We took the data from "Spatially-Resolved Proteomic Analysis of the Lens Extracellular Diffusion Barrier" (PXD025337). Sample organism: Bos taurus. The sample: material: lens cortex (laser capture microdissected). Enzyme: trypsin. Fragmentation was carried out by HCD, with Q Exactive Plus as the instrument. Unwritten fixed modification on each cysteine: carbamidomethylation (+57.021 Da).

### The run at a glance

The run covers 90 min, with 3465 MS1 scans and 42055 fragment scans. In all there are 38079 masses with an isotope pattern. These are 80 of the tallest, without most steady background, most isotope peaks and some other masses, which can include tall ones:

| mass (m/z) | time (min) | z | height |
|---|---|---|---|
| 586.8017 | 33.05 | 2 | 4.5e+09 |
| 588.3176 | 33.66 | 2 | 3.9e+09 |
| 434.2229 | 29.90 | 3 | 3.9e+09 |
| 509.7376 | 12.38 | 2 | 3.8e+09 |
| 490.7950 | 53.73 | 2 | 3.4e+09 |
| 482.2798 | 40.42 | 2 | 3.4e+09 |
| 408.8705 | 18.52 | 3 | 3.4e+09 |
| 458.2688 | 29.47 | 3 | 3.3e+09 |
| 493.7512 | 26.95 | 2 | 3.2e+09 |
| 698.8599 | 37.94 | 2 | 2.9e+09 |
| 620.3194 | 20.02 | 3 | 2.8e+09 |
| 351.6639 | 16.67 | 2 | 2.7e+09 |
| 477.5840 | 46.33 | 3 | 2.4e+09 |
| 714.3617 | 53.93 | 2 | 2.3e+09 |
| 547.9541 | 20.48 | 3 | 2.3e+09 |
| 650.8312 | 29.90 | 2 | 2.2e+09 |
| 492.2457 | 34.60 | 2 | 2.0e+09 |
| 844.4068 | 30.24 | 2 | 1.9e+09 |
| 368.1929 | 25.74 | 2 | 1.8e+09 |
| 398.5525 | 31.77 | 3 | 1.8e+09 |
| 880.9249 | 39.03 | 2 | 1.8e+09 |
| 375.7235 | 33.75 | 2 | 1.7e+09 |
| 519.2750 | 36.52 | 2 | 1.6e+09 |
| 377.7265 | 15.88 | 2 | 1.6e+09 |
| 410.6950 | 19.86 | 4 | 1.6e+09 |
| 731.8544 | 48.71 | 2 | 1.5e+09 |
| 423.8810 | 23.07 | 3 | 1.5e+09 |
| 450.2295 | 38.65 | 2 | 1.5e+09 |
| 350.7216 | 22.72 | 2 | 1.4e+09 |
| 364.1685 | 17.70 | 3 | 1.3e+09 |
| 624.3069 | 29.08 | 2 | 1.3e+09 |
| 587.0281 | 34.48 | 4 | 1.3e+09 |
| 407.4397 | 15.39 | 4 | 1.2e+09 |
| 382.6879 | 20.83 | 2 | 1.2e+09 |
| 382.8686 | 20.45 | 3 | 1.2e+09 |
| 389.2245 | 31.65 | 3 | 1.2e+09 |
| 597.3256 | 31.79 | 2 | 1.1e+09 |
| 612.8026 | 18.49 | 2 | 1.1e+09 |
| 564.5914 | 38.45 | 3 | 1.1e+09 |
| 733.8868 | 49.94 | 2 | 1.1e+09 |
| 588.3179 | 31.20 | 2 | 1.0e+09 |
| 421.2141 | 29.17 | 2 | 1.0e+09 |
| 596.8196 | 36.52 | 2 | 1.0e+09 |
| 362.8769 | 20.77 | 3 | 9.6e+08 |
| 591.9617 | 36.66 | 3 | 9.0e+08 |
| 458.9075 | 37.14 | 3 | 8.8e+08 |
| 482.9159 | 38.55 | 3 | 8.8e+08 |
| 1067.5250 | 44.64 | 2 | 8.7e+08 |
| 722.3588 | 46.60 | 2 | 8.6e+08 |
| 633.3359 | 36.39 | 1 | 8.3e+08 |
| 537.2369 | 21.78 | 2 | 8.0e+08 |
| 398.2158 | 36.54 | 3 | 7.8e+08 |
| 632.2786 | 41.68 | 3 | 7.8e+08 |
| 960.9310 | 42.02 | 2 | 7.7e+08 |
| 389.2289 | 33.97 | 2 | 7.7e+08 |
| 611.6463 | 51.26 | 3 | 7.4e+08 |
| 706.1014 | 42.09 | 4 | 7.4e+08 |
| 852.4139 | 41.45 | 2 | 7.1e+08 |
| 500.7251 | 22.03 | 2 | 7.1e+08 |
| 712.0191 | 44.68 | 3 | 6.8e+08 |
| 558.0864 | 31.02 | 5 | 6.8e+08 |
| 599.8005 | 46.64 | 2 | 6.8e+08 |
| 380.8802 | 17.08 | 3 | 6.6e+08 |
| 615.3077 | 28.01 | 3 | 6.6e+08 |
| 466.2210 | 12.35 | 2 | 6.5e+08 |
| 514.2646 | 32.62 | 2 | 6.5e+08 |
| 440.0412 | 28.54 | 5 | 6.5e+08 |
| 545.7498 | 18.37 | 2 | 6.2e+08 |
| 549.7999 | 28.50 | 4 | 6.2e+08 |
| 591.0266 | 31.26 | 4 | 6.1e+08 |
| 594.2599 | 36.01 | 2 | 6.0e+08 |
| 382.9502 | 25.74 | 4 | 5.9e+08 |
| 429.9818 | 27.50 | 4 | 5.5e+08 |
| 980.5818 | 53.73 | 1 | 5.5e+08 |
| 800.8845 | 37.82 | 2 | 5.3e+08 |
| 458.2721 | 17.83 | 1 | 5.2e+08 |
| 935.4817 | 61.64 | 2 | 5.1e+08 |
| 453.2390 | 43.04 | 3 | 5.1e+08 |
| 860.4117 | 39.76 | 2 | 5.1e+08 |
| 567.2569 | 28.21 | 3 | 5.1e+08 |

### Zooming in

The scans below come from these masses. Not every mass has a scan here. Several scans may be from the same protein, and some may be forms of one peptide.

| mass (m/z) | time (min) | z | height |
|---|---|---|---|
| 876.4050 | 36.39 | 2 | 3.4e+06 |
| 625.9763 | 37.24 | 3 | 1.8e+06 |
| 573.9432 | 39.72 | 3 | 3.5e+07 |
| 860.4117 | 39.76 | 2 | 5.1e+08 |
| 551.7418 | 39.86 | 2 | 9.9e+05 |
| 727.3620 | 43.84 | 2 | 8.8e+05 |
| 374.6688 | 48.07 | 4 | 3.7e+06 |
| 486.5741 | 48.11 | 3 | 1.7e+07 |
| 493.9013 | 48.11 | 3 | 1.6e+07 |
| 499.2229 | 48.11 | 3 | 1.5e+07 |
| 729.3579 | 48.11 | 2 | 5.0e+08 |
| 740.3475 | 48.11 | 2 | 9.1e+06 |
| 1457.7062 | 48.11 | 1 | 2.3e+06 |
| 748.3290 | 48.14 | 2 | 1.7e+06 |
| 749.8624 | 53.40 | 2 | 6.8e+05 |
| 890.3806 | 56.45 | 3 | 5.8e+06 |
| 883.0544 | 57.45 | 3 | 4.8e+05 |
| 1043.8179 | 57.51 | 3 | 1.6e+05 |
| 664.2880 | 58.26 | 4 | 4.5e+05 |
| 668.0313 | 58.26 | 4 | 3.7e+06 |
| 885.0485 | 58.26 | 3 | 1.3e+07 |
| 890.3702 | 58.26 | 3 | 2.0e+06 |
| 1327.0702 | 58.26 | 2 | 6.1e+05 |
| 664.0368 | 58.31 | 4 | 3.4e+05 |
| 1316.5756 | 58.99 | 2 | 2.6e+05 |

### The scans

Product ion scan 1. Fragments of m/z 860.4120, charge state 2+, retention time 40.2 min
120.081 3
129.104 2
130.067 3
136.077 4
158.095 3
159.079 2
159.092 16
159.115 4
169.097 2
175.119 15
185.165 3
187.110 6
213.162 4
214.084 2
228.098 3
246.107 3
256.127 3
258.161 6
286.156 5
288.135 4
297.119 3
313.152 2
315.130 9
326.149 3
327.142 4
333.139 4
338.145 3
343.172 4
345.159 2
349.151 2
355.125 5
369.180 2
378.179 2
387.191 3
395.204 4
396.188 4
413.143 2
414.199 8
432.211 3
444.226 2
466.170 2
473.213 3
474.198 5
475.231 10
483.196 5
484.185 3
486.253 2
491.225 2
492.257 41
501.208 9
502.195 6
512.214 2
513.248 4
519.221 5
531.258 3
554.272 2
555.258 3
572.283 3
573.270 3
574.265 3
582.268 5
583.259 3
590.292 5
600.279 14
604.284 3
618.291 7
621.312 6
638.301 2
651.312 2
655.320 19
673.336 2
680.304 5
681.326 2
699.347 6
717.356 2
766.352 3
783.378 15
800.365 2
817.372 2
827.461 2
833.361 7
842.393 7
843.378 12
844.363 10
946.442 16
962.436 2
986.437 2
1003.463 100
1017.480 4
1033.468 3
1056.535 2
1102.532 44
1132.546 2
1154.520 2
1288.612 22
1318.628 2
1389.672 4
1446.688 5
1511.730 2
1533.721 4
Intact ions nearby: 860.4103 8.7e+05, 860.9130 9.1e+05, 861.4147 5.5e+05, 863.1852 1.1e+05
Labelled peaks:
y1 +R	175.119
y3 +GY	395.204
y4 +P	492.257
y5 +Y	655.320
y6 +Q	783.378
y7 +Y	946.442
y8 +G	1003.463
y9 +V	1102.532
y10 +W	1288.612
y11 +T	1389.672
y12 +G	1446.688
y13 +S	1533.721
b2 +VS	187.110
b5 +SGT	432.211
b6 +W	618.291
b7 +V	717.356
y1-NH3	158.095
y3-NH3	378.179
y4-NH3	475.231
y6-NH3	766.352
y8-NH3	986.437
b2-H2O	169.097
b3-H2O	256.127
b4-H2O	313.152
b5-H2O	414.199
b6-H2O	600.279
b7-H2O	699.347
a2	159.115
a6	590.292
int(SGT-H2O)	228.098
int(SGT)	246.107
int(WV-CO)	258.161
int(WV)	286.156
int(TW)	288.135
int(SSGT)	333.139
int(GTW)	345.159
int(GYQ)	349.151
int(GTWV)	444.226
int(GYQY)	512.214
Imm-Y	136.077
Imm-W	159.092
Possible identities:
1. VSSGTWVGYQYPGYR	99%

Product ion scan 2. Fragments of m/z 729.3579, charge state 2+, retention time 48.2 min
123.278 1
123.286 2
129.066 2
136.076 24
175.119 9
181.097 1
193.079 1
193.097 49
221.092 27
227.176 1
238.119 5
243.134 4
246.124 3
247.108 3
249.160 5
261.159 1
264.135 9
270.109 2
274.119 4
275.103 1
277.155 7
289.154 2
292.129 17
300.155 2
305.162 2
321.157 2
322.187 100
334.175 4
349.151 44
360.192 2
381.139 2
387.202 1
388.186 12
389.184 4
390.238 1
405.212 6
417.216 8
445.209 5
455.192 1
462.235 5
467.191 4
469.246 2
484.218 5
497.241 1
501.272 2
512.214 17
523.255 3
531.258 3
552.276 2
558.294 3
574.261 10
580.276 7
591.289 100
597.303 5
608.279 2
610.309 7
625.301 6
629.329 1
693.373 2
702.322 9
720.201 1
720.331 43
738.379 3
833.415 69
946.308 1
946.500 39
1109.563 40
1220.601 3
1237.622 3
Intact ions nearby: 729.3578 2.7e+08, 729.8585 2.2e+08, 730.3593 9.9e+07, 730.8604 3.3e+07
Labelled peaks:
y1 +R	175.119
y2 +F	322.187
y5 +PGD	591.289
y6 +E	720.331
y7 +L	833.415
y7++	417.216
y8 +L	946.500
y9 +Y	1109.563
y10 +Q	1237.622
b2 +GY	221.092
b3 +Q	349.151
b4 +Y	512.214
b5 +L	625.301
b6 +L	738.379
y2-NH3	305.162
y5-NH3	574.261
y6-H2O	702.322
y10-NH3	1220.601
y10-H2O++	610.309
a2	193.097
a3	321.157
a4	484.218
a5	597.303
int(LL)	227.176
int(LE)	243.134
int(YL-CO)	249.160
int(YQ-CO)	264.135
int(PGD)	270.109
int(YL)	277.155
int(YQ)	292.129
int(YLL)	390.238
int(QYL)	405.212
int(YQY)	455.192
Imm-Y	136.076
Possible identities:
1. GYQYLLEPGDFR	99%

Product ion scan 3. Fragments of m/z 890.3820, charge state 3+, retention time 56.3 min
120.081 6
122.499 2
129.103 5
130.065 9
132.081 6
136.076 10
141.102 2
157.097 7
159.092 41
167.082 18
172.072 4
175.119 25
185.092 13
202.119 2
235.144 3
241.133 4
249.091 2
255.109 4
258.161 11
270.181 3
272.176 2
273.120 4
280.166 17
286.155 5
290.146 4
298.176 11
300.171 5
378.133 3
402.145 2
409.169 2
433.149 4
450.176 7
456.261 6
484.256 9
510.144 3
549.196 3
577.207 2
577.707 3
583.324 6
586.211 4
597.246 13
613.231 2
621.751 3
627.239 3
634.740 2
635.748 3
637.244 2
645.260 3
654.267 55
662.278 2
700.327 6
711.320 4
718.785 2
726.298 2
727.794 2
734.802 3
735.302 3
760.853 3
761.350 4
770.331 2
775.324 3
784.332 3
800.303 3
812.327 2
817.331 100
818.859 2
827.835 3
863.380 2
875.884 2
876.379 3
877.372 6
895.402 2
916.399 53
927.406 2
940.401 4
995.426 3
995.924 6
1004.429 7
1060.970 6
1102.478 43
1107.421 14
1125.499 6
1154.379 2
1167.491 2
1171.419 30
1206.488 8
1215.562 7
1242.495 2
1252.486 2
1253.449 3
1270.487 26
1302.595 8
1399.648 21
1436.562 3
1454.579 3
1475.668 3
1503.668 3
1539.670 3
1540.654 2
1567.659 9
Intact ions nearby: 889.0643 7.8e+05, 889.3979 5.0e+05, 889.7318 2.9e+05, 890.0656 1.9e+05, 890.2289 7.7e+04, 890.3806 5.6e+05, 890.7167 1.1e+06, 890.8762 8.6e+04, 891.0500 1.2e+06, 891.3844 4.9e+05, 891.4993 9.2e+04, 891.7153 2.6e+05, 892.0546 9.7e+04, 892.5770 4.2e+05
Labelled peaks:
y1 +R	175.119
y2 +D	290.146
y3 +C	450.176
y4 +F	597.246
y5 +G	654.267
y6 +Y	817.331
y6++	409.169
y7 +V	916.399
y8 +W	1102.478
y9 +L	1215.562
y10 +S	1302.595
y11 +P	1399.648
y11++	700.327
y14++ +D[+21.9819]DV	875.884
y15++ +E	940.401
y16++ +Q	1004.429
y17++ +I	1060.970
y18++ +E	1125.499
b2 +GN	172.072
b3 +T	273.120
b5 +M[+15.9949]E	549.196
b6 +I	662.278
b10	1171.419
b11 +V	1270.487
b13 +PS	1454.579
b14 +L	1567.659
y3-NH3	433.149
y5-NH3	637.244
y6-NH3	800.303
y16-H2O++	995.426
y16-NH3++	995.924
b3-H2O	255.109
b4-H2O	402.145
b6-NH3	645.260
b10-CH4SO	1107.421
b11-CH4SO	1206.488
b11-H2O	1252.486
b13-H2O	1436.562
b14-CH4SO	1503.668
a11	1242.495
a14	1539.670
int(PS-CO)	157.097
int(PS-H2O)	167.082
int(PS)	185.092
int(TM[+15.9949])	249.091
int(WV-CO)	258.161
int(LW-CO)	272.176
int(PSL-H2O)	280.166
int(WV)	286.155
int(PSL)	298.176
int(LW)	300.171
int(TM[+15.9949]E)	378.133
int(PSLW)	484.256
int(QED[+21.9819]D)	510.144
int(PSLWV)	583.324
Imm-F	120.081
Imm-Y	136.076
Imm-W	159.092
y14++ 13C	876.379
Possible identities:
1. GNTM[+15.9949]EIQEDDVPSLWVYGFCDR plus a sodium ion in place of a proton (+21.982 Da), site not determined	90%

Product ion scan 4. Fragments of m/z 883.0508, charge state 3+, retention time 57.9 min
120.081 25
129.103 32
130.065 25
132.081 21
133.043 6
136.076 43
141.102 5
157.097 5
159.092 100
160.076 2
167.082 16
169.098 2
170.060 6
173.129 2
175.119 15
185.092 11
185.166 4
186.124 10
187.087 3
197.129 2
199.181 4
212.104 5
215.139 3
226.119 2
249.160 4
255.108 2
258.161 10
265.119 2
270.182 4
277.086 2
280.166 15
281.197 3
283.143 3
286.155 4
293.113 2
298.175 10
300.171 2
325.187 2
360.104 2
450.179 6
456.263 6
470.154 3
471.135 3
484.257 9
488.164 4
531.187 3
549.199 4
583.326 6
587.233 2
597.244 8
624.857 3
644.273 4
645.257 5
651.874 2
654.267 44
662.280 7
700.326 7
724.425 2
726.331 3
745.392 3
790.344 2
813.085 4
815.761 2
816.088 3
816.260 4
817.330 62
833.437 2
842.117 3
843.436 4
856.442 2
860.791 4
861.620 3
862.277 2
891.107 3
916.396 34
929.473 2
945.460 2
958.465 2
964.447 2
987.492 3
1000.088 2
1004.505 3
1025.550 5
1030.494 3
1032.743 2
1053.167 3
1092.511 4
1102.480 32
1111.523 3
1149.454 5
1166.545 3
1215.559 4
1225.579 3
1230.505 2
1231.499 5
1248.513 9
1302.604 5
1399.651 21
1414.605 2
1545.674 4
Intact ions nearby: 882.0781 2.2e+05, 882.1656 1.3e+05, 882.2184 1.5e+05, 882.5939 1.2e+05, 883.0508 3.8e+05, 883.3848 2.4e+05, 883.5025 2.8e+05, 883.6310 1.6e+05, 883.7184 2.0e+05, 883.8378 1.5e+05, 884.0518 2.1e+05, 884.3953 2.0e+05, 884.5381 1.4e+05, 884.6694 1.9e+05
Relative to scan 3, this peptide measures about 21.99 Da lighter. The peaks in common include that scan's y5, y6, y7, y8, y9, y10, y11 and y11++. Shifted by that mass: that scan's b11 to 1248.513, b14 to 1545.674.
Labelled peaks:
y1 +R	175.119
y3 +CD	450.179
y4 +F	597.244
y5 +G	654.267
y6 +Y	817.330
y7 +V	916.396
y8 +W	1102.480
y9 +L	1215.559
y10 +S	1302.604
y11 +P	1399.651
y11++	700.326
b5	549.199
b6 +I	662.280
b7 +Q	790.344
b10 +EDD	1149.454
b11 +V	1248.513
b14 +PSL	1545.674
b3-H2O	255.108
b5-H2O	531.187
b6-H2O	644.273
b6-NH3	645.257
b11-H2O	1230.505
b11-NH3	1231.499
b13-H2O	1414.605
int(PS-CO)	157.097
int(PS-H2O)	167.082
int(PS)	185.092
int(VP)	197.129
int(WV-CO)	258.161
int(M[+15.9949]E)	277.086
int(PSL-H2O)	280.166
int(WV)	286.155
int(PSL)	298.175
int(LW)	300.171
int(EDD)	360.104
int(PSLW)	484.257
int(QEDD)	488.164
int(PSLWV)	583.326
Imm-F	120.081
Imm-C(cam)	133.043
Imm-Y	136.076
Imm-W	159.092
Possible identities:
1. GNTM[+15.9949]EIQEDDVPSLWVYGFCDR	99%

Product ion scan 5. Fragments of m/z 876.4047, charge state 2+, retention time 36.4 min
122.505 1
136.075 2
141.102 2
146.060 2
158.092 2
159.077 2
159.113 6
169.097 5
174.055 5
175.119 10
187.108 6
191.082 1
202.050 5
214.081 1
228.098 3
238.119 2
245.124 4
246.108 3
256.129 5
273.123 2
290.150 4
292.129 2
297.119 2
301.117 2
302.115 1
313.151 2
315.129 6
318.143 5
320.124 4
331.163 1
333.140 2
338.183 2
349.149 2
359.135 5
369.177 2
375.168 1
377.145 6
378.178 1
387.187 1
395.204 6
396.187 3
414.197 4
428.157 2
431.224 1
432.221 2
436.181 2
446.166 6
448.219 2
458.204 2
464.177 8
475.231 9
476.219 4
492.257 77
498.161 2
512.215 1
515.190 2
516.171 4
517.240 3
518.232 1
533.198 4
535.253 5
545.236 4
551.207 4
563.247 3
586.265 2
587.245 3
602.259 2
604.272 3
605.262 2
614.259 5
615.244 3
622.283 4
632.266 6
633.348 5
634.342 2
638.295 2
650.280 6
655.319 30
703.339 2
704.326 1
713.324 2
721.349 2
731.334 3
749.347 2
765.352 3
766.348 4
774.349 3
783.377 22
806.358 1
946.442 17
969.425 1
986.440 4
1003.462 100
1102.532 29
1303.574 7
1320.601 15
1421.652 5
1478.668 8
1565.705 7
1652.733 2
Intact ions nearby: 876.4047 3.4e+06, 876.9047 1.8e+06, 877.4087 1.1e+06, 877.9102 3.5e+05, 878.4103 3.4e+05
Relative to scan 1, this peptide measures about 31.99 Da heavier. Recurring here: that scan's y1, y3, y4, y5, y6, y7, y8 and y9. Moved by the same mass: scan 1's b6 to 650.280, b7 to 749.347, y10 to 1320.601, y11 to 1421.652, y12 to 1478.668.
Labelled peaks:
y1 +R	175.119
y2 +Y	338.183
y3 +G	395.204
y4 +P	492.257
y5 +Y	655.319
y6 +Q	783.377
y7 +Y	946.442
y8 +G	1003.462
y9 +V	1102.532
y10 +W[+31.9898]	1320.601
y11 +T	1421.652
y12 +G	1478.668
y13 +S	1565.705
y14 +S	1652.733
b2 +VS	187.108
b4 +SG	331.163
b6 +TW[+31.9898]	650.280
b7 +V	749.347
b9 +GY	969.425
y1-NH3	158.092
y3-NH3	378.178
y4-NH3	475.231
y5-NH3	638.295
y6-NH3	766.348
y8-NH3	986.440
y10-NH3	1303.574
y13-H2O++	774.349
b2-H2O	169.097
b3-H2O	256.129
b4-H2O	313.151
b5-H2O	414.197
b6-H2O	632.266
b7-H2O	731.334
a2	159.113
a6	622.283
a7	721.349
int(GT)	159.077
int(SGT-H2O)	228.098
int(SGT)	246.108
int(W[+31.9898]V-CO)	290.150
int(YQ)	292.129
int(TW[+31.9898]-H2O)	302.115
int(W[+31.9898]V)	318.143
int(TW[+31.9898])	320.124
int(SSGT)	333.140
int(GYQ)	349.149
int(GTW[+31.9898]-H2O)	359.135
int(W[+31.9898]VG)	375.168
int(GTW[+31.9898])	377.145
int(VGYQ)	448.219
int(SGTW[+31.9898])	464.177
int(GYQY)	512.215
Imm-Y	136.075
Possible identities:
1. VSSGTW[+31.9898]VGYQYPGYR	90%

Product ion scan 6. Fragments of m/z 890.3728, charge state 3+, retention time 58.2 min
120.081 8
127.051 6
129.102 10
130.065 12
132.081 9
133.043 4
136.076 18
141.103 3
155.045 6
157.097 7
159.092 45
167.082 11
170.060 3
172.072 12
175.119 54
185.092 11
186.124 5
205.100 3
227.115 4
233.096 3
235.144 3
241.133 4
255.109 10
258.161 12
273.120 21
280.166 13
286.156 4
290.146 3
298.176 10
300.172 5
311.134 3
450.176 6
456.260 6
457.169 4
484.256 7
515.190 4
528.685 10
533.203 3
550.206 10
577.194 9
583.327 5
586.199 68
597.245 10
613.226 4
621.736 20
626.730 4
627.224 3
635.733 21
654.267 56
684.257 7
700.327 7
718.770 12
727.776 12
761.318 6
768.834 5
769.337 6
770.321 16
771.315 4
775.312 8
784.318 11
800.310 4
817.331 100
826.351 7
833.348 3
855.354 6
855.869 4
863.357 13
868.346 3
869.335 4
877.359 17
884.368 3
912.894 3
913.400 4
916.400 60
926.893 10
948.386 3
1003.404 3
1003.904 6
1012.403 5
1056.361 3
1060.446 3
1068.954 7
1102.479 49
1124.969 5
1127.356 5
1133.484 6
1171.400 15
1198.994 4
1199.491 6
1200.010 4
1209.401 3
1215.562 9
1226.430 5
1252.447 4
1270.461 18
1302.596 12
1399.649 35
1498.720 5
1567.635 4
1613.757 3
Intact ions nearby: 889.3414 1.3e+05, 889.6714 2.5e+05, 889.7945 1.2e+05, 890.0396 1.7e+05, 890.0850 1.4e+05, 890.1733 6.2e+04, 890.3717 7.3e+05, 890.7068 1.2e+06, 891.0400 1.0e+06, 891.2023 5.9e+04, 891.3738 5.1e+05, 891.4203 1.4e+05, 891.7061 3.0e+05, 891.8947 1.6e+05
Against scan 4, this peptide measures about 21.97 Da heavier. Shared peaks include scan 4's y5, y6, y7, y8, y9, y10, y11 and y11++. Moved by the same mass: scan 4's b10 to 1171.400, b11 to 1270.461, b14 to 1567.635.
Labelled peaks:
y1 +R	175.119
y2 +D	290.146
y3 +C	450.176
y4 +F	597.245
y5 +G	654.267
y6 +Y	817.331
y7 +V	916.400
y8 +W	1102.479
y9 +L	1215.562
y10 +S	1302.596
y11 +P	1399.649
y11++	700.327
y12 +V	1498.720
y13 +D	1613.757
y15++ +E[+37.9469]D	948.386
y17++ +IQ	1068.954
y18++ +E	1133.484
y19++ +M	1198.994
y20+++ +T	833.348
b2 +GN	172.072
b3 +T	273.120
b5 +ME	533.203
b9	1056.361
b10 +D	1171.400
b11 +V	1270.461
b14 +PSL	1567.635
y6-NH3	800.310
y16-H2O++	1003.404
y16-NH3++	1003.904
y17-NH3++	1060.446
y18-NH3++	1124.969
b2-NH3	155.045
b3-H2O	255.109
b5-H2O	515.190
b11-H2O	1252.447
prec-H2O+++	884.368
int(PS-CO)	157.097
int(PS-H2O)	167.082
int(PS)	185.092
int(TM-CO)	205.100
int(TM)	233.096
int(WV-CO)	258.161
int(PSL-H2O)	280.166
int(WV)	286.156
int(PSL)	298.176
int(LW)	300.172
int(PSLW)	484.256
int(PSLWV)	583.327
Imm-F	120.081
Imm-C(cam)	133.043
Imm-Y	136.076
Imm-W	159.092
y19++ 13C	1199.491
Possible identities:
1. GNTMEIQEDDVPSLWVYGFCDR and a calcium ion in place of two protons (+37.947 Da), position not fixed by the fragments	90%

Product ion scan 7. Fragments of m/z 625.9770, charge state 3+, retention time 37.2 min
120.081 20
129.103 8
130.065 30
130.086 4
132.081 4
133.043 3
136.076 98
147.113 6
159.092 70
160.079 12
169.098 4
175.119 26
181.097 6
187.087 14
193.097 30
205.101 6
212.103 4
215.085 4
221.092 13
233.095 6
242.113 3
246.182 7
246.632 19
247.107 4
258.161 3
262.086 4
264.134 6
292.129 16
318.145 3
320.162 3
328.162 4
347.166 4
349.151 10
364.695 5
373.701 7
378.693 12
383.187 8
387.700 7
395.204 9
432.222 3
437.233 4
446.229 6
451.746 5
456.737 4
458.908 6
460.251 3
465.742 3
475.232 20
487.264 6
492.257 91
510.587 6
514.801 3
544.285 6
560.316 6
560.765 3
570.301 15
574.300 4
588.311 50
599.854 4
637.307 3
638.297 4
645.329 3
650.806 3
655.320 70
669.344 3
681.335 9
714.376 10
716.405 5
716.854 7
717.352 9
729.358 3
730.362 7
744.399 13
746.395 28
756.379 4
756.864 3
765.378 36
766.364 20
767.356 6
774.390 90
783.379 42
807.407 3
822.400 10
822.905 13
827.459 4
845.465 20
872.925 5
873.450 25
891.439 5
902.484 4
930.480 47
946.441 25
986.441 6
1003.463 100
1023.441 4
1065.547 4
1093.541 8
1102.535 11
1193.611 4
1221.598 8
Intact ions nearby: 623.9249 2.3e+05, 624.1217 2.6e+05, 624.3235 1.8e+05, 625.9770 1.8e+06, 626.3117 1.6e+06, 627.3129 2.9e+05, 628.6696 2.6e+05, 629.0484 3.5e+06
Against scan 1, this peptide measures about 156.10 Da heavier. The peaks in common include that scan's y1, y3, y4, y5, y6, y7, y8 and y9. Shifted by that mass: that scan's b5 to 588.311 (b6 here), b6 to 774.390 (b7 here), b7 to 873.450 (b8 here).
Labelled peaks:
y1 +R	175.119
y3 +GY	395.204
y4 +P	492.257
y4++	246.632
y5 +Y	655.320
y5++	328.162
y6 +Q	783.379
y7 +Y	946.441
y8 +G	1003.463
y9 +V	1102.535
y13++	767.356
b5	487.264
b6 +T	588.311
b7 +W	774.390
b7++	387.700
b8 +V	873.450
b8++	437.233
b9 +G	930.480
b9++	465.742
b10 +Y	1093.541
b11 +Q	1221.598
y4-NH3	475.232
y5-NH3	638.297
y8-NH3	986.441
b2-NH3++	120.081
b6-H2O	570.301
b7-H2O	756.379
b7-H2O++	378.693
b9-H2O++	456.737
a6	560.316
a7	746.395
a8	845.465
a9	902.484
a10	1065.547
a11	1193.611
int(GY-CO)	193.097
int(GY)	221.092
int(YQ-CO)	264.134
int(YQ)	292.129
int(YPG)	318.145
int(VGY)	320.162
int(GYQ)	349.151
Imm-Y	136.076
Imm-W	159.092
Possible identities:
1. RVSSGTWVGYQYPGYR	99%

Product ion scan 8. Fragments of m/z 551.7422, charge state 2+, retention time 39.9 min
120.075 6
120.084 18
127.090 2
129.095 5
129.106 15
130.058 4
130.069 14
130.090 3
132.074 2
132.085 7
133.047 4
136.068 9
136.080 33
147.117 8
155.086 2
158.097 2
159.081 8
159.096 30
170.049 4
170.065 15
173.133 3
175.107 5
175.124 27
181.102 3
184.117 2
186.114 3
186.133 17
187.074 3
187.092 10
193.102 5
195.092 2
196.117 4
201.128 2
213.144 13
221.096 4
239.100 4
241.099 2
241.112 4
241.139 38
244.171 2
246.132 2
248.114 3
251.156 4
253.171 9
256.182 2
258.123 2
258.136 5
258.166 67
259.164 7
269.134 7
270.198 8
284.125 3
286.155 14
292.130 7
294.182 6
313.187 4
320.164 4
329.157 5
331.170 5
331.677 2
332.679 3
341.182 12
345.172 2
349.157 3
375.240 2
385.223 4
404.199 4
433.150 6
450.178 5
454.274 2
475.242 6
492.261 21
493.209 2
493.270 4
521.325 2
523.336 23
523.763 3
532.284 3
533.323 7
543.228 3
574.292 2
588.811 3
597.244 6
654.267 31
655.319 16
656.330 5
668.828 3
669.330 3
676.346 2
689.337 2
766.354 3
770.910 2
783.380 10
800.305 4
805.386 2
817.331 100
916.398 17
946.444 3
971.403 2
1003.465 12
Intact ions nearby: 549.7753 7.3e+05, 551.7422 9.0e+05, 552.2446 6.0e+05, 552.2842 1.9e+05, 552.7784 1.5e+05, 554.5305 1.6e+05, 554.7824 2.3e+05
Compared with scan 4, this peptide measures about 1544.66 Da lighter. Recurring here: scan 4's y3, y4, y5, y6 and y7.
Labelled peaks:
y3 +CDR	450.178
y4 +F	597.244
y5 +G	654.267
y6 +Y	817.331
y7 +V	916.398
b2 +WV	286.155
y3-NH3	433.150
y6-NH3	800.305
prec-NH3++	543.228
Possible identities:
1. WVYGFCDR	99%

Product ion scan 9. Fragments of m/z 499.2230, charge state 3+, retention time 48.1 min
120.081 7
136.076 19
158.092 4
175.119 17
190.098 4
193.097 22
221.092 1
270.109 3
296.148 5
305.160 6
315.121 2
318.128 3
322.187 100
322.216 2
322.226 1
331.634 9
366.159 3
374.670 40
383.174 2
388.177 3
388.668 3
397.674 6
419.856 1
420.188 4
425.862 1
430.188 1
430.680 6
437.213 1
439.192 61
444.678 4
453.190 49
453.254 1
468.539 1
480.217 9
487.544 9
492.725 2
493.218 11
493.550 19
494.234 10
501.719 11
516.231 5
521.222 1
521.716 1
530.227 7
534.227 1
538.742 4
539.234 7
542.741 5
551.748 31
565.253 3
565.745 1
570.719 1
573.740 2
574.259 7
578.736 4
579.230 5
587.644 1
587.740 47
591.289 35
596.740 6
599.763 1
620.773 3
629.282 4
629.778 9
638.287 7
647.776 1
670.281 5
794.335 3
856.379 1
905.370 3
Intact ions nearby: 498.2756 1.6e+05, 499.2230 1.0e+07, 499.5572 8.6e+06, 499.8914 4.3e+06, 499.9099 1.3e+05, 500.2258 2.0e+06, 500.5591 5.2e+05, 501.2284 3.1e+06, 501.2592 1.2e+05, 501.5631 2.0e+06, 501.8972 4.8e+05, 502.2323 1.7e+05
Compared with scan 2, this peptide measures about 37.95 Da heavier. Shared peaks include scan 2's b2, y1, y2 and y5.
Labelled peaks:
y1 +R	175.119
y2 +F	322.187
y3 +D	437.213
y4 +G	494.234
y5 +P	591.289
y5++	296.148
y8++ +LLE[+37.9469]	492.725
y9++ +Y	574.259
y9+++	383.174
y10++ +Q	638.287
y10+++	425.862
y11+++ +Y	480.217
b2 +GY	221.092
b7	905.370
y1-NH3	158.092
y2-NH3	305.160
y3-NH3	420.188
y9-H2O++	565.253
y9-NH3++	565.745
y10-H2O++	629.282
y10-NH3++	629.778
a2	193.097
prec-H2O+++	493.218
prec-NH3+++	493.550
int(PGD)	270.109
Imm-F	120.081
Imm-Y	136.076
Possible identities:
1. GYQYLLEPGDFR plus a calcium ion in place of two protons (+37.947 Da), site not determined	90%

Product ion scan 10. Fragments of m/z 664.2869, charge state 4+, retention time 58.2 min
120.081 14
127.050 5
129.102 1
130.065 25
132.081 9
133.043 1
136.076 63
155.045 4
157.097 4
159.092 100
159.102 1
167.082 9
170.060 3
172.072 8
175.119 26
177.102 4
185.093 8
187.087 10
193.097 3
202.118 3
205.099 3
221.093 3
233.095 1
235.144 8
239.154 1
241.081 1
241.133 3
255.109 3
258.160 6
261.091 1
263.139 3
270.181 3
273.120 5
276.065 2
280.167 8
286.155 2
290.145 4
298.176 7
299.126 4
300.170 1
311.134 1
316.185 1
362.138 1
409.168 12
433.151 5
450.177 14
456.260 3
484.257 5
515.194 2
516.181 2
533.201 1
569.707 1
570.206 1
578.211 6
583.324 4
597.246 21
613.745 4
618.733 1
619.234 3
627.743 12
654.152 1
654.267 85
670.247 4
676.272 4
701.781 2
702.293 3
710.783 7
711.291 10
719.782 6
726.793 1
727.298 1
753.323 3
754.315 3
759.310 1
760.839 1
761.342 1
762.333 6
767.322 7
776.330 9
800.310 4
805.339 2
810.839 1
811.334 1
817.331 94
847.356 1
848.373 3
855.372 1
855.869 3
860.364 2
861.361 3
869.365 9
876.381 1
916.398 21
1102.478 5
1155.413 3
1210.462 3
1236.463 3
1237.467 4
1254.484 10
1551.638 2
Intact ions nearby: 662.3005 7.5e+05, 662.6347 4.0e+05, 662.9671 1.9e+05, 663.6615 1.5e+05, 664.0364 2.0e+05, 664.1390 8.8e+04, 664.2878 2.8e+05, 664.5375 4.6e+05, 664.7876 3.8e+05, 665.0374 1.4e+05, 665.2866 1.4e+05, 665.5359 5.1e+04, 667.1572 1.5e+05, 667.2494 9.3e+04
Compared with scan 8, this peptide measures about 1551.65 Da heavier. Shared peaks include scan 8's y3, y4, y5, y6 and y7.
Labelled peaks:
y1 +R	175.119
y2 +D	290.145
y3 +C	450.177
y4 +F	597.246
y4++	299.126
y5 +G	654.267
y6 +Y	817.331
y6++	409.168
y7 +V	916.398
y8 +W	1102.478
y13++	847.356
y2-NH3	273.120
y3-NH3	433.151
y6-NH3	800.310
int(GF-CO)	177.102
int(YG-CO)	193.097
int(GF)	205.099
int(YG)	221.093
int(TM)	233.095
int(VY-CO)	235.144
int(WV-CO)	258.160
int(ME)	261.091
int(VY)	263.139
int(CD)	276.065
int(WV)	286.155
int(LW)	300.170
int(TME)	362.138
Imm-F	120.081
Imm-C(cam)	133.043
Imm-Y	136.076
Imm-W	159.092
Possible identities:
1. NTMEIQEDDVPS[+79.9663]LWVYGFCDR	70%
2. NT[+79.9663]MEIQEDDVPSLWVYGFCDR	15%
Too few site-determining ions to place the modification firmly.

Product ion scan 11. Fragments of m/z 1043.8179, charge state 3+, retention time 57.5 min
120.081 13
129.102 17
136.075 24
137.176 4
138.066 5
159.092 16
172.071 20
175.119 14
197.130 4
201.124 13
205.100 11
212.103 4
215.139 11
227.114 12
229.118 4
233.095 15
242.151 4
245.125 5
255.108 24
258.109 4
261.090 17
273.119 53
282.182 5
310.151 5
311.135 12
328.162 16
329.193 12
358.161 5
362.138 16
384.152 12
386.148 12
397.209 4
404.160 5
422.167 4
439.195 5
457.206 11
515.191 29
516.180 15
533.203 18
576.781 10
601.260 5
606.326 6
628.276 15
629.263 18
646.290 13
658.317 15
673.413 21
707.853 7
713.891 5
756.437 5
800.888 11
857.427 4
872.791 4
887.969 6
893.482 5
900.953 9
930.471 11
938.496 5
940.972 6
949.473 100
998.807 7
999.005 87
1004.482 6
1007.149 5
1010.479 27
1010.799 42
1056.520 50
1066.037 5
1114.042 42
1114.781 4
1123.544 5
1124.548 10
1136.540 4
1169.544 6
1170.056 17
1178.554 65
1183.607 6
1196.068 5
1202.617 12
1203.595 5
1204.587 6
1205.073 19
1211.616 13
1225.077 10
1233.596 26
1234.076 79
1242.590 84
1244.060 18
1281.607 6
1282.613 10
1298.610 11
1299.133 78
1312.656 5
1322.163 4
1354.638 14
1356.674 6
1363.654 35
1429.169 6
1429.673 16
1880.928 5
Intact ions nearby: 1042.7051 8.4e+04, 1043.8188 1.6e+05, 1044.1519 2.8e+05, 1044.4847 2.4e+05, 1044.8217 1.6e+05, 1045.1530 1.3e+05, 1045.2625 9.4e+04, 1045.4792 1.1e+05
Relative to scan 6, the neutral mass is about 460.34 Da heavier. Shared peaks include that scan's b2, b3, b5 and y1. Moved by the same mass, divided by the ion's charge: scan 6's y15++ to 1178.554 (y20++ here), y17++ to 1299.133 (y22++ here), y18++ to 1363.654 (y23++ here), y19++ to 1429.169 (y24++ here).
Labelled peaks:
y1 +R	175.119
y6	673.413
y10++	576.781
y11++ +Y	658.317
y12++ +V	707.853
y13++ +W	800.888
y14++ +L	857.427
y15++ +S	900.953
y16++ +P	949.473
y17++ +V	999.005
y18++ +D	1056.520
y19++ +D	1114.042
y20++ +E	1178.554
y21++ +Q	1242.590
y22++ +I	1299.133
y23++ +E	1363.654
y24++ +M	1429.169
b2 +GN	172.071
b3 +T	273.119
b4 +M	404.160
b5 +E	533.203
b6 +I	646.290
y8-H2O	930.471
y11-NH3	1298.610
y16-NH3	1880.928
y16-NH3++	940.972
y20-H2O++	1169.544
y20-NH3++	1170.056
y21-H2O++	1233.596
y21-NH3++	1234.076
y23-H2O++	1354.638
b3-H2O	255.108
b4-H2O	386.148
b5-H2O	515.191
b5-NH3	516.180
b6-H2O	628.276
b6-NH3	629.263
a3	245.125
int(VP)	197.130
int(SL)	201.124
int(TM-CO)	205.100
int(TM)	233.095
int(IQ)	242.151
int(QE)	258.109
int(ME)	261.090
int(TME)	362.138
Imm-F	120.081
Imm-Y	136.075
Imm-W	159.092
y24++ 13C	1429.673
Possible identities:
1. GNTMEIQEDDVPSLWVYGFCDRVGSVR	99%

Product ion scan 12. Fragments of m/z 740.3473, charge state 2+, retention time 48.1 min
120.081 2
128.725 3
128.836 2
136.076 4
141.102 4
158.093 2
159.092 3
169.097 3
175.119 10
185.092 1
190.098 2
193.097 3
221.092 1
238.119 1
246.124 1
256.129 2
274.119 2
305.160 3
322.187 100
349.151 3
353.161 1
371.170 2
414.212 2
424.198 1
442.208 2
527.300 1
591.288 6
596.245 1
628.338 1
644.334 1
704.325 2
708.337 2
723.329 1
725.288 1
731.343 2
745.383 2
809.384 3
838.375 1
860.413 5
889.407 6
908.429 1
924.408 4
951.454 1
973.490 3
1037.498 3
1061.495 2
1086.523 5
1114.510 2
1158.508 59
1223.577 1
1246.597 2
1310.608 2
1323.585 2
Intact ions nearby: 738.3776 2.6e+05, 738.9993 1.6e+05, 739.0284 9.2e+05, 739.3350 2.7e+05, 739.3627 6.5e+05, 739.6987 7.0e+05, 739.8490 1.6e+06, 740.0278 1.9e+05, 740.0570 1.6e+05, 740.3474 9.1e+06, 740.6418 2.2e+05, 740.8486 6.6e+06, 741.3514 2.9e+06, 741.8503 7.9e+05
Labelled peaks:
y1 +R	175.119
y6	708.337
y7 +T	809.384
y8 +D	924.408
y9 +I	1037.498
y10 +W	1223.577
y11 +S	1310.608
y12++ +P	704.325
b2 +AP	169.097
b3 +S	256.129
b4 +W	442.208
y1-NH3	158.093
y6-CH4SO	644.334
y7-CH4SO	745.383
y8-CH4SO	860.413
y9-CH4SO	973.490
b3-H2O	238.119
b4-H2O	424.198
a2	141.102
a4	414.212
prec-NH3++	731.343
Imm-W	159.092
Possible identities:
1. APSWIDTGLSEM[+15.9949]R as its M+1 isotope	90%

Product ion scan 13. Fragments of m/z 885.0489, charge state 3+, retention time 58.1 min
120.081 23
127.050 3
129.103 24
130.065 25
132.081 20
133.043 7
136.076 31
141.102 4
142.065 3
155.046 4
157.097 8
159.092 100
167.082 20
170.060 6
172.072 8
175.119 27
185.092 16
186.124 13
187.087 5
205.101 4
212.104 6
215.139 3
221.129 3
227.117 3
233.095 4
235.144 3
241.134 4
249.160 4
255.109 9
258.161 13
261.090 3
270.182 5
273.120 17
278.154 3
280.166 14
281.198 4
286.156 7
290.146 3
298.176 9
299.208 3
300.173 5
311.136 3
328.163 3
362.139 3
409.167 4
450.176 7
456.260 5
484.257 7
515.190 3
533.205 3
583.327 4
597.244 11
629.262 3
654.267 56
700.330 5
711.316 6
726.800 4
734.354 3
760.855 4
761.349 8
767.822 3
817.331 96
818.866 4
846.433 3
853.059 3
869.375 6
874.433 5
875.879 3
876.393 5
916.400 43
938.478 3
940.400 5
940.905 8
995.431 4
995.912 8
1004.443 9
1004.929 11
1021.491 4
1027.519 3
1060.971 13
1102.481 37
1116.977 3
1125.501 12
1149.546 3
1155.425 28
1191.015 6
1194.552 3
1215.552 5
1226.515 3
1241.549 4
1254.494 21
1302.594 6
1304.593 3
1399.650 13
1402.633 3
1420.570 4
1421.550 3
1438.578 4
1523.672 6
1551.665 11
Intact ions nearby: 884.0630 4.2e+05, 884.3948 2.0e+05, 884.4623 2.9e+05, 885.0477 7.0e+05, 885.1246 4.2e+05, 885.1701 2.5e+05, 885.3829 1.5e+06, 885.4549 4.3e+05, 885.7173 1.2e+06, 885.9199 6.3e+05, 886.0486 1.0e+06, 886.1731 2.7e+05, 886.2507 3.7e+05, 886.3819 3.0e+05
Compared with scan 3, the neutral mass is about 16.00 Da lighter. The peaks in common include that scan's y9, y10, y11, y11++, y14++, y15++, y17++ and y18++. Shifted by that mass: that scan's b5 to 533.205, b10 to 1155.425, b11 to 1254.494, b13 to 1438.578, b14 to 1551.665.
Labelled peaks:
y1 +R	175.119
y2 +D	290.146
y3 +C	450.176
y4 +F	597.244
y5 +G	654.267
y6 +Y	817.331
y6++	409.167
y7 +V	916.400
y8 +W	1102.481
y9 +L	1215.552
y10 +S	1302.594
y11 +P	1399.650
y11++	700.330
y14++ +D[+21.9819]DV	875.879
y15++ +E	940.400
y17++ +IQ	1060.971
y18++ +E	1125.501
y19++ +M	1191.015
y20++ +T	1241.549
b2 +GN	172.072
b3 +T	273.120
b5 +ME	533.205
b10	1155.425
b11 +V	1254.494
b13 +PS	1438.578
b14 +L	1551.665
y16-H2O++	995.431
y16-NH3++	995.912
y18-NH3++	1116.977
b2-NH3	155.046
b3-H2O	255.109
b5-H2O	515.190
b6-NH3	629.262
b13-H2O	1420.570
b13-NH3	1421.550
a14	1523.672
int(PS-CO)	157.097
int(PS-H2O)	167.082
int(PS)	185.092
int(TM-CO)	205.101
int(TM)	233.095
int(WV-CO)	258.161
int(ME)	261.090
int(PSL-H2O)	280.166
int(WV)	286.156
int(PSL)	298.176
int(LW)	300.173
int(TME)	362.139
int(PSLW)	484.257
int(PSLWV)	583.327
Imm-F	120.081
Imm-C(cam)	133.043
Imm-Y	136.076
Imm-W	159.092
y15++ 13C	940.905
Possible identities:
1. GNTMEIQEDDVPSLWVYGFCDR with a sodium ion in place of a proton (+21.982 Da); the site is not settled	90%

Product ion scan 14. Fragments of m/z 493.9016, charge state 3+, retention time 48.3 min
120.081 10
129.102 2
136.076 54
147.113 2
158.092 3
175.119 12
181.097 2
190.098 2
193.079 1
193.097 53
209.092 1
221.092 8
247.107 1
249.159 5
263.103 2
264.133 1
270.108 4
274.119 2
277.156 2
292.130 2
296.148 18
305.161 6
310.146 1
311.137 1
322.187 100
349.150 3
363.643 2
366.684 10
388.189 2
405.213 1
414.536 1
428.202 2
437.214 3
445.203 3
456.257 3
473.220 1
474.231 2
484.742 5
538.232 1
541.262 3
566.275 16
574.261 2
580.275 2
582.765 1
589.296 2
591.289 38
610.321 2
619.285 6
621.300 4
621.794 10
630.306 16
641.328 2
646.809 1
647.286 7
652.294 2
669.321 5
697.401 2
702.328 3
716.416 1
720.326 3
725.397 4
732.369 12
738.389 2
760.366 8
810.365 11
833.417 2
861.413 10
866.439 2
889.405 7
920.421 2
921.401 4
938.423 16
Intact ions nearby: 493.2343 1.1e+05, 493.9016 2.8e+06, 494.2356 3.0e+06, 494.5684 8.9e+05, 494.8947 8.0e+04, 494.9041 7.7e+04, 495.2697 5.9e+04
Labelled peaks: -
Possible identities: no reliable match

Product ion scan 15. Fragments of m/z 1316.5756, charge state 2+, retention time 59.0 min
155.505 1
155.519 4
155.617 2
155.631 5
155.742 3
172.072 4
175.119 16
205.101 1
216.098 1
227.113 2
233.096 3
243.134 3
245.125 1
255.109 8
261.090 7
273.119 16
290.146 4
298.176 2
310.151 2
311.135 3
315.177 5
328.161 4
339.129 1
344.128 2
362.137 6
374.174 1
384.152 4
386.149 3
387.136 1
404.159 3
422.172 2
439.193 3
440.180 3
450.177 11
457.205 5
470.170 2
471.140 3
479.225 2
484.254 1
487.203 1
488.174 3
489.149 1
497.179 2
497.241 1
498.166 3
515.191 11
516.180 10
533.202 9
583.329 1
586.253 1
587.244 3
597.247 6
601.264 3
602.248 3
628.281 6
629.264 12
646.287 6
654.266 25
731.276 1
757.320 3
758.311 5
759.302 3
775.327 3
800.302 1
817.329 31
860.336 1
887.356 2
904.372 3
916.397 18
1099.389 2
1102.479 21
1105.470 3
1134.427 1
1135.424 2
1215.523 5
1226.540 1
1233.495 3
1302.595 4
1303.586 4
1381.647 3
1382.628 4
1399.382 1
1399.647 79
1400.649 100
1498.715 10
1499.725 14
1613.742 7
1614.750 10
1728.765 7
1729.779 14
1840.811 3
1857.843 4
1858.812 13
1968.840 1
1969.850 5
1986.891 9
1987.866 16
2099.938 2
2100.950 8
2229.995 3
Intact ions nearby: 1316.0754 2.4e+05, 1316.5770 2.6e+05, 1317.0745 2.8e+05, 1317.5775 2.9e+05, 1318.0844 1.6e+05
Compared with scan 4, the neutral mass is about 14.99 Da lighter. The peaks in common include scan 4's y3, y4, y5, y6, y7, y8, y10 and y11. Shifted by that mass: scan 4's b11 to 1233.495.
Labelled peaks:
y1 +R	175.119
y2 +D	290.146
y3 +C	450.177
y4 +F	597.247
y5 +G	654.266
y6 +Y	817.329
y7 +V	916.397
y8 +W	1102.479
y10 +SL	1302.595
y11 +P	1399.647
y12 +V	1498.715
y13 +D	1613.742
y14 +D	1728.765
y17 +IQ[+0.9840]E	2099.938
b2 +GN	172.072
b3 +T	273.119
b4 +M	404.159
b5 +E	533.202
b6 +I	646.287
b7 +Q[+0.9840]	775.327
b8 +E	904.372
b10 +DD	1134.427
b11 +V	1233.495
y6-NH3	800.302
y11-H2O	1381.647
y11-NH3	1382.628
y16-H2O	1968.840
b3-H2O	255.109
b4-H2O	386.149
b4-NH3	387.136
b5-H2O	515.191
b5-NH3	516.180
b6-H2O	628.281
b6-NH3	629.264
b7-H2O	757.320
a3	245.125
int(TM-CO)	205.101
int(NT)	216.098
int(TM)	233.096
int(EI)	243.134
int(ME)	261.090
int(PSL)	298.176
int(TME-H2O)	344.128
int(TME)	362.137
int(MEI)	374.174
int(PSLW)	484.254
int(IQ[+0.9840]ED)	487.203
int(Q[+0.9840]EDD)	489.149
y11 13C	1400.649
y12 13C	1499.725
y13 13C	1614.750
y14 13C	1729.779
Possible identities:
1. GNTMEIQ[+0.9840]EDDVPSLWVYGFCDR	95%

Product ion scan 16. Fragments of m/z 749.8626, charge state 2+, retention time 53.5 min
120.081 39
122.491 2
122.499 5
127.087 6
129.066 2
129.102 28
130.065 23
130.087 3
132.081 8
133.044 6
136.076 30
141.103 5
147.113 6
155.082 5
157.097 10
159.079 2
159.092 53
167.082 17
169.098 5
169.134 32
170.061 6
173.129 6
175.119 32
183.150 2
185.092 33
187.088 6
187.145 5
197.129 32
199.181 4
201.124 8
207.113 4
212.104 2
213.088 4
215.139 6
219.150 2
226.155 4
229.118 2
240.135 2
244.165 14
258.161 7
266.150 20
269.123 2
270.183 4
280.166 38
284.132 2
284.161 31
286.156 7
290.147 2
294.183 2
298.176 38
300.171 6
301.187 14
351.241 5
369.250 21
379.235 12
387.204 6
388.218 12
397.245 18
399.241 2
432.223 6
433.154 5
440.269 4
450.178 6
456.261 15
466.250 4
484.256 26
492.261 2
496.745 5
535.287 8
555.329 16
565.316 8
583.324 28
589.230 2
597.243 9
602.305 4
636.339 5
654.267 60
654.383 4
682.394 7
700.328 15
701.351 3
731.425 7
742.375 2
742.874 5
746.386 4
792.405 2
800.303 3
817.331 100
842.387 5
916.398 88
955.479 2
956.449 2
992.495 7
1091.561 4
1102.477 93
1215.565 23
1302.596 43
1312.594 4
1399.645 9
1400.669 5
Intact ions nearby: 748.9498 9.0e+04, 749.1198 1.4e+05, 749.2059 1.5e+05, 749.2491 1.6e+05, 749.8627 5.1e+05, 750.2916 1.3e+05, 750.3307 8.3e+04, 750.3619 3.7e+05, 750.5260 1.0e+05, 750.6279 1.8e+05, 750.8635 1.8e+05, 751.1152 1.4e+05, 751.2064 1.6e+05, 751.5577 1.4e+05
Compared with scan 8, the neutral mass is about 396.24 Da heavier. Recurring here: that scan's y3, y4, y5, y6 and y7. Moved by the same mass: that scan's b2 to 682.394 (b6 here).
Labelled peaks:
y1 +R	175.119
y2 +D	290.147
y3 +C	450.178
y4 +F	597.243
y5 +G	654.267
y6 +Y	817.331
y7 +V	916.398
y8 +W	1102.477
y9 +L	1215.565
y10 +S	1302.596
y11 +P	1399.645
y11++	700.328
b2 +VP	197.129
b3 +S	284.161
b4 +L	397.245
b5 +W	583.324
b6 +V	682.394
y3-NH3	433.154
y6-NH3	800.303
b3-H2O	266.150
b4-H2O	379.235
b5-H2O	565.316
a2	169.134
a4	369.250
a5	555.329
int(PS-CO)	157.097
int(PS-H2O)	167.082
int(SL-CO)	173.129
int(PS)	185.092
int(SL)	201.124
int(WV-CO)	258.161
int(PSL-H2O)	280.166
int(WV)	286.156
int(PSL)	298.176
int(LW)	300.171
int(SLW)	387.204
int(LWV)	399.241
int(PSLW)	484.256
int(PSLWVY)	746.386
Imm-F	120.081
Imm-C(cam)	133.044
Imm-Y	136.076
Imm-W	159.092
Possible identities:
1. VPSLWVYGFCDR	99%

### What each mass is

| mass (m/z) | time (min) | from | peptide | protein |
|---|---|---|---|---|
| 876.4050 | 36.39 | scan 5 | VSSGTW[+31.9898]VGYQYPGYR | CRYBB1 |
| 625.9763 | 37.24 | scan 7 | RVSSGTWVGYQYPGYR | CRYBB1 |
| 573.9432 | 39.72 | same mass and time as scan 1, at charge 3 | VSSGTWVGYQYPGYR | CRYBB1 |
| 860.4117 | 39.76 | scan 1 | VSSGTWVGYQYPGYR | CRYBB1 |
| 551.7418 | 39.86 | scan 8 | WVYGFCDR | CRYBB1 |
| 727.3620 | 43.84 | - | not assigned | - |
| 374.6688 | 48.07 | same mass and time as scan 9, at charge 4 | GYQYLLEPGDFR plus a calcium ion in place of two protons (+37.947 Da), site not determined | CRYBB1 |
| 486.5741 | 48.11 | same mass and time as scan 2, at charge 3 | GYQYLLEPGDFR | CRYBB1 |
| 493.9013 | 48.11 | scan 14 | not assigned | - |
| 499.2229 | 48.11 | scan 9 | GYQYLLEPGDFR and a calcium ion in place of two protons (+37.947 Da), position not fixed by the fragments | CRYBB1 |
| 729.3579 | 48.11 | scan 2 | GYQYLLEPGDFR | CRYBB1 |
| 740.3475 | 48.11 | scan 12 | APSWIDTGLSEM[+15.9949]R as its M+1 isotope | CRYAB |
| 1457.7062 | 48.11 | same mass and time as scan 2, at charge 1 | GYQYLLEPGDFR | CRYBB1 |
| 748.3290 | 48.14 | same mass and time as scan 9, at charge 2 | GYQYLLEPGDFR, carrying a calcium ion in place of two protons (+37.947 Da) at an undetermined site | CRYBB1 |
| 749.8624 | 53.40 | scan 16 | VPSLWVYGFCDR | CRYBB1 |
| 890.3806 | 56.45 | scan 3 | GNTM[+15.9949]EIQEDDVPSLWVYGFCDR with a sodium ion in place of a proton (+21.982 Da); the site is not settled | CRYBB1 |
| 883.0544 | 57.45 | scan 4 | GNTM[+15.9949]EIQEDDVPSLWVYGFCDR | CRYBB1 |
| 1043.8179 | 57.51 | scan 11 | GNTMEIQEDDVPSLWVYGFCDRVGSVR | CRYBB1 |
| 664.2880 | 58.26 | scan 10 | NTMEIQEDDVPS[+79.9663]LWVYGFCDR (site uncertain) | CRYBB1 |
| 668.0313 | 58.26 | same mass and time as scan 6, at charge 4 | GNTMEIQEDDVPSLWVYGFCDR, carrying a calcium ion in place of two protons (+37.947 Da) at an undetermined site | CRYBB1 |
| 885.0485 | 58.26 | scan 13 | GNTMEIQEDDVPSLWVYGFCDR with a sodium ion in place of a proton (+21.982 Da); the site is not settled | CRYBB1 |
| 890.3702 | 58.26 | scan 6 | GNTMEIQEDDVPSLWVYGFCDR with a calcium ion in place of two protons (+37.947 Da); the site is not settled | CRYBB1 |
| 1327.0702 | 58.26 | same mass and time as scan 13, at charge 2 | GNTMEIQEDDVPSLWVYGFCDR and a sodium ion in place of a proton (+21.982 Da), position not fixed by the fragments | CRYBB1 |
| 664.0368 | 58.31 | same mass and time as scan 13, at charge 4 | GNTMEIQEDDVPSLWVYGFCDR with a sodium ion in place of a proton (+21.982 Da) (unlocalised) | CRYBB1 |
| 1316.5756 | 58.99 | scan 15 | GNTMEIQ[+0.9840]EDDVPSLWVYGFCDR | CRYBB1 |

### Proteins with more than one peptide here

- Scans 1, 2, 3, 4, 5, 6, 7, 8, 9, 10, 11, 13, 15 and 16: 8 peptides of Beta-crystallin B1 (CRYBB1, P07318). These scans cover residues 162-215 of its 253 residues.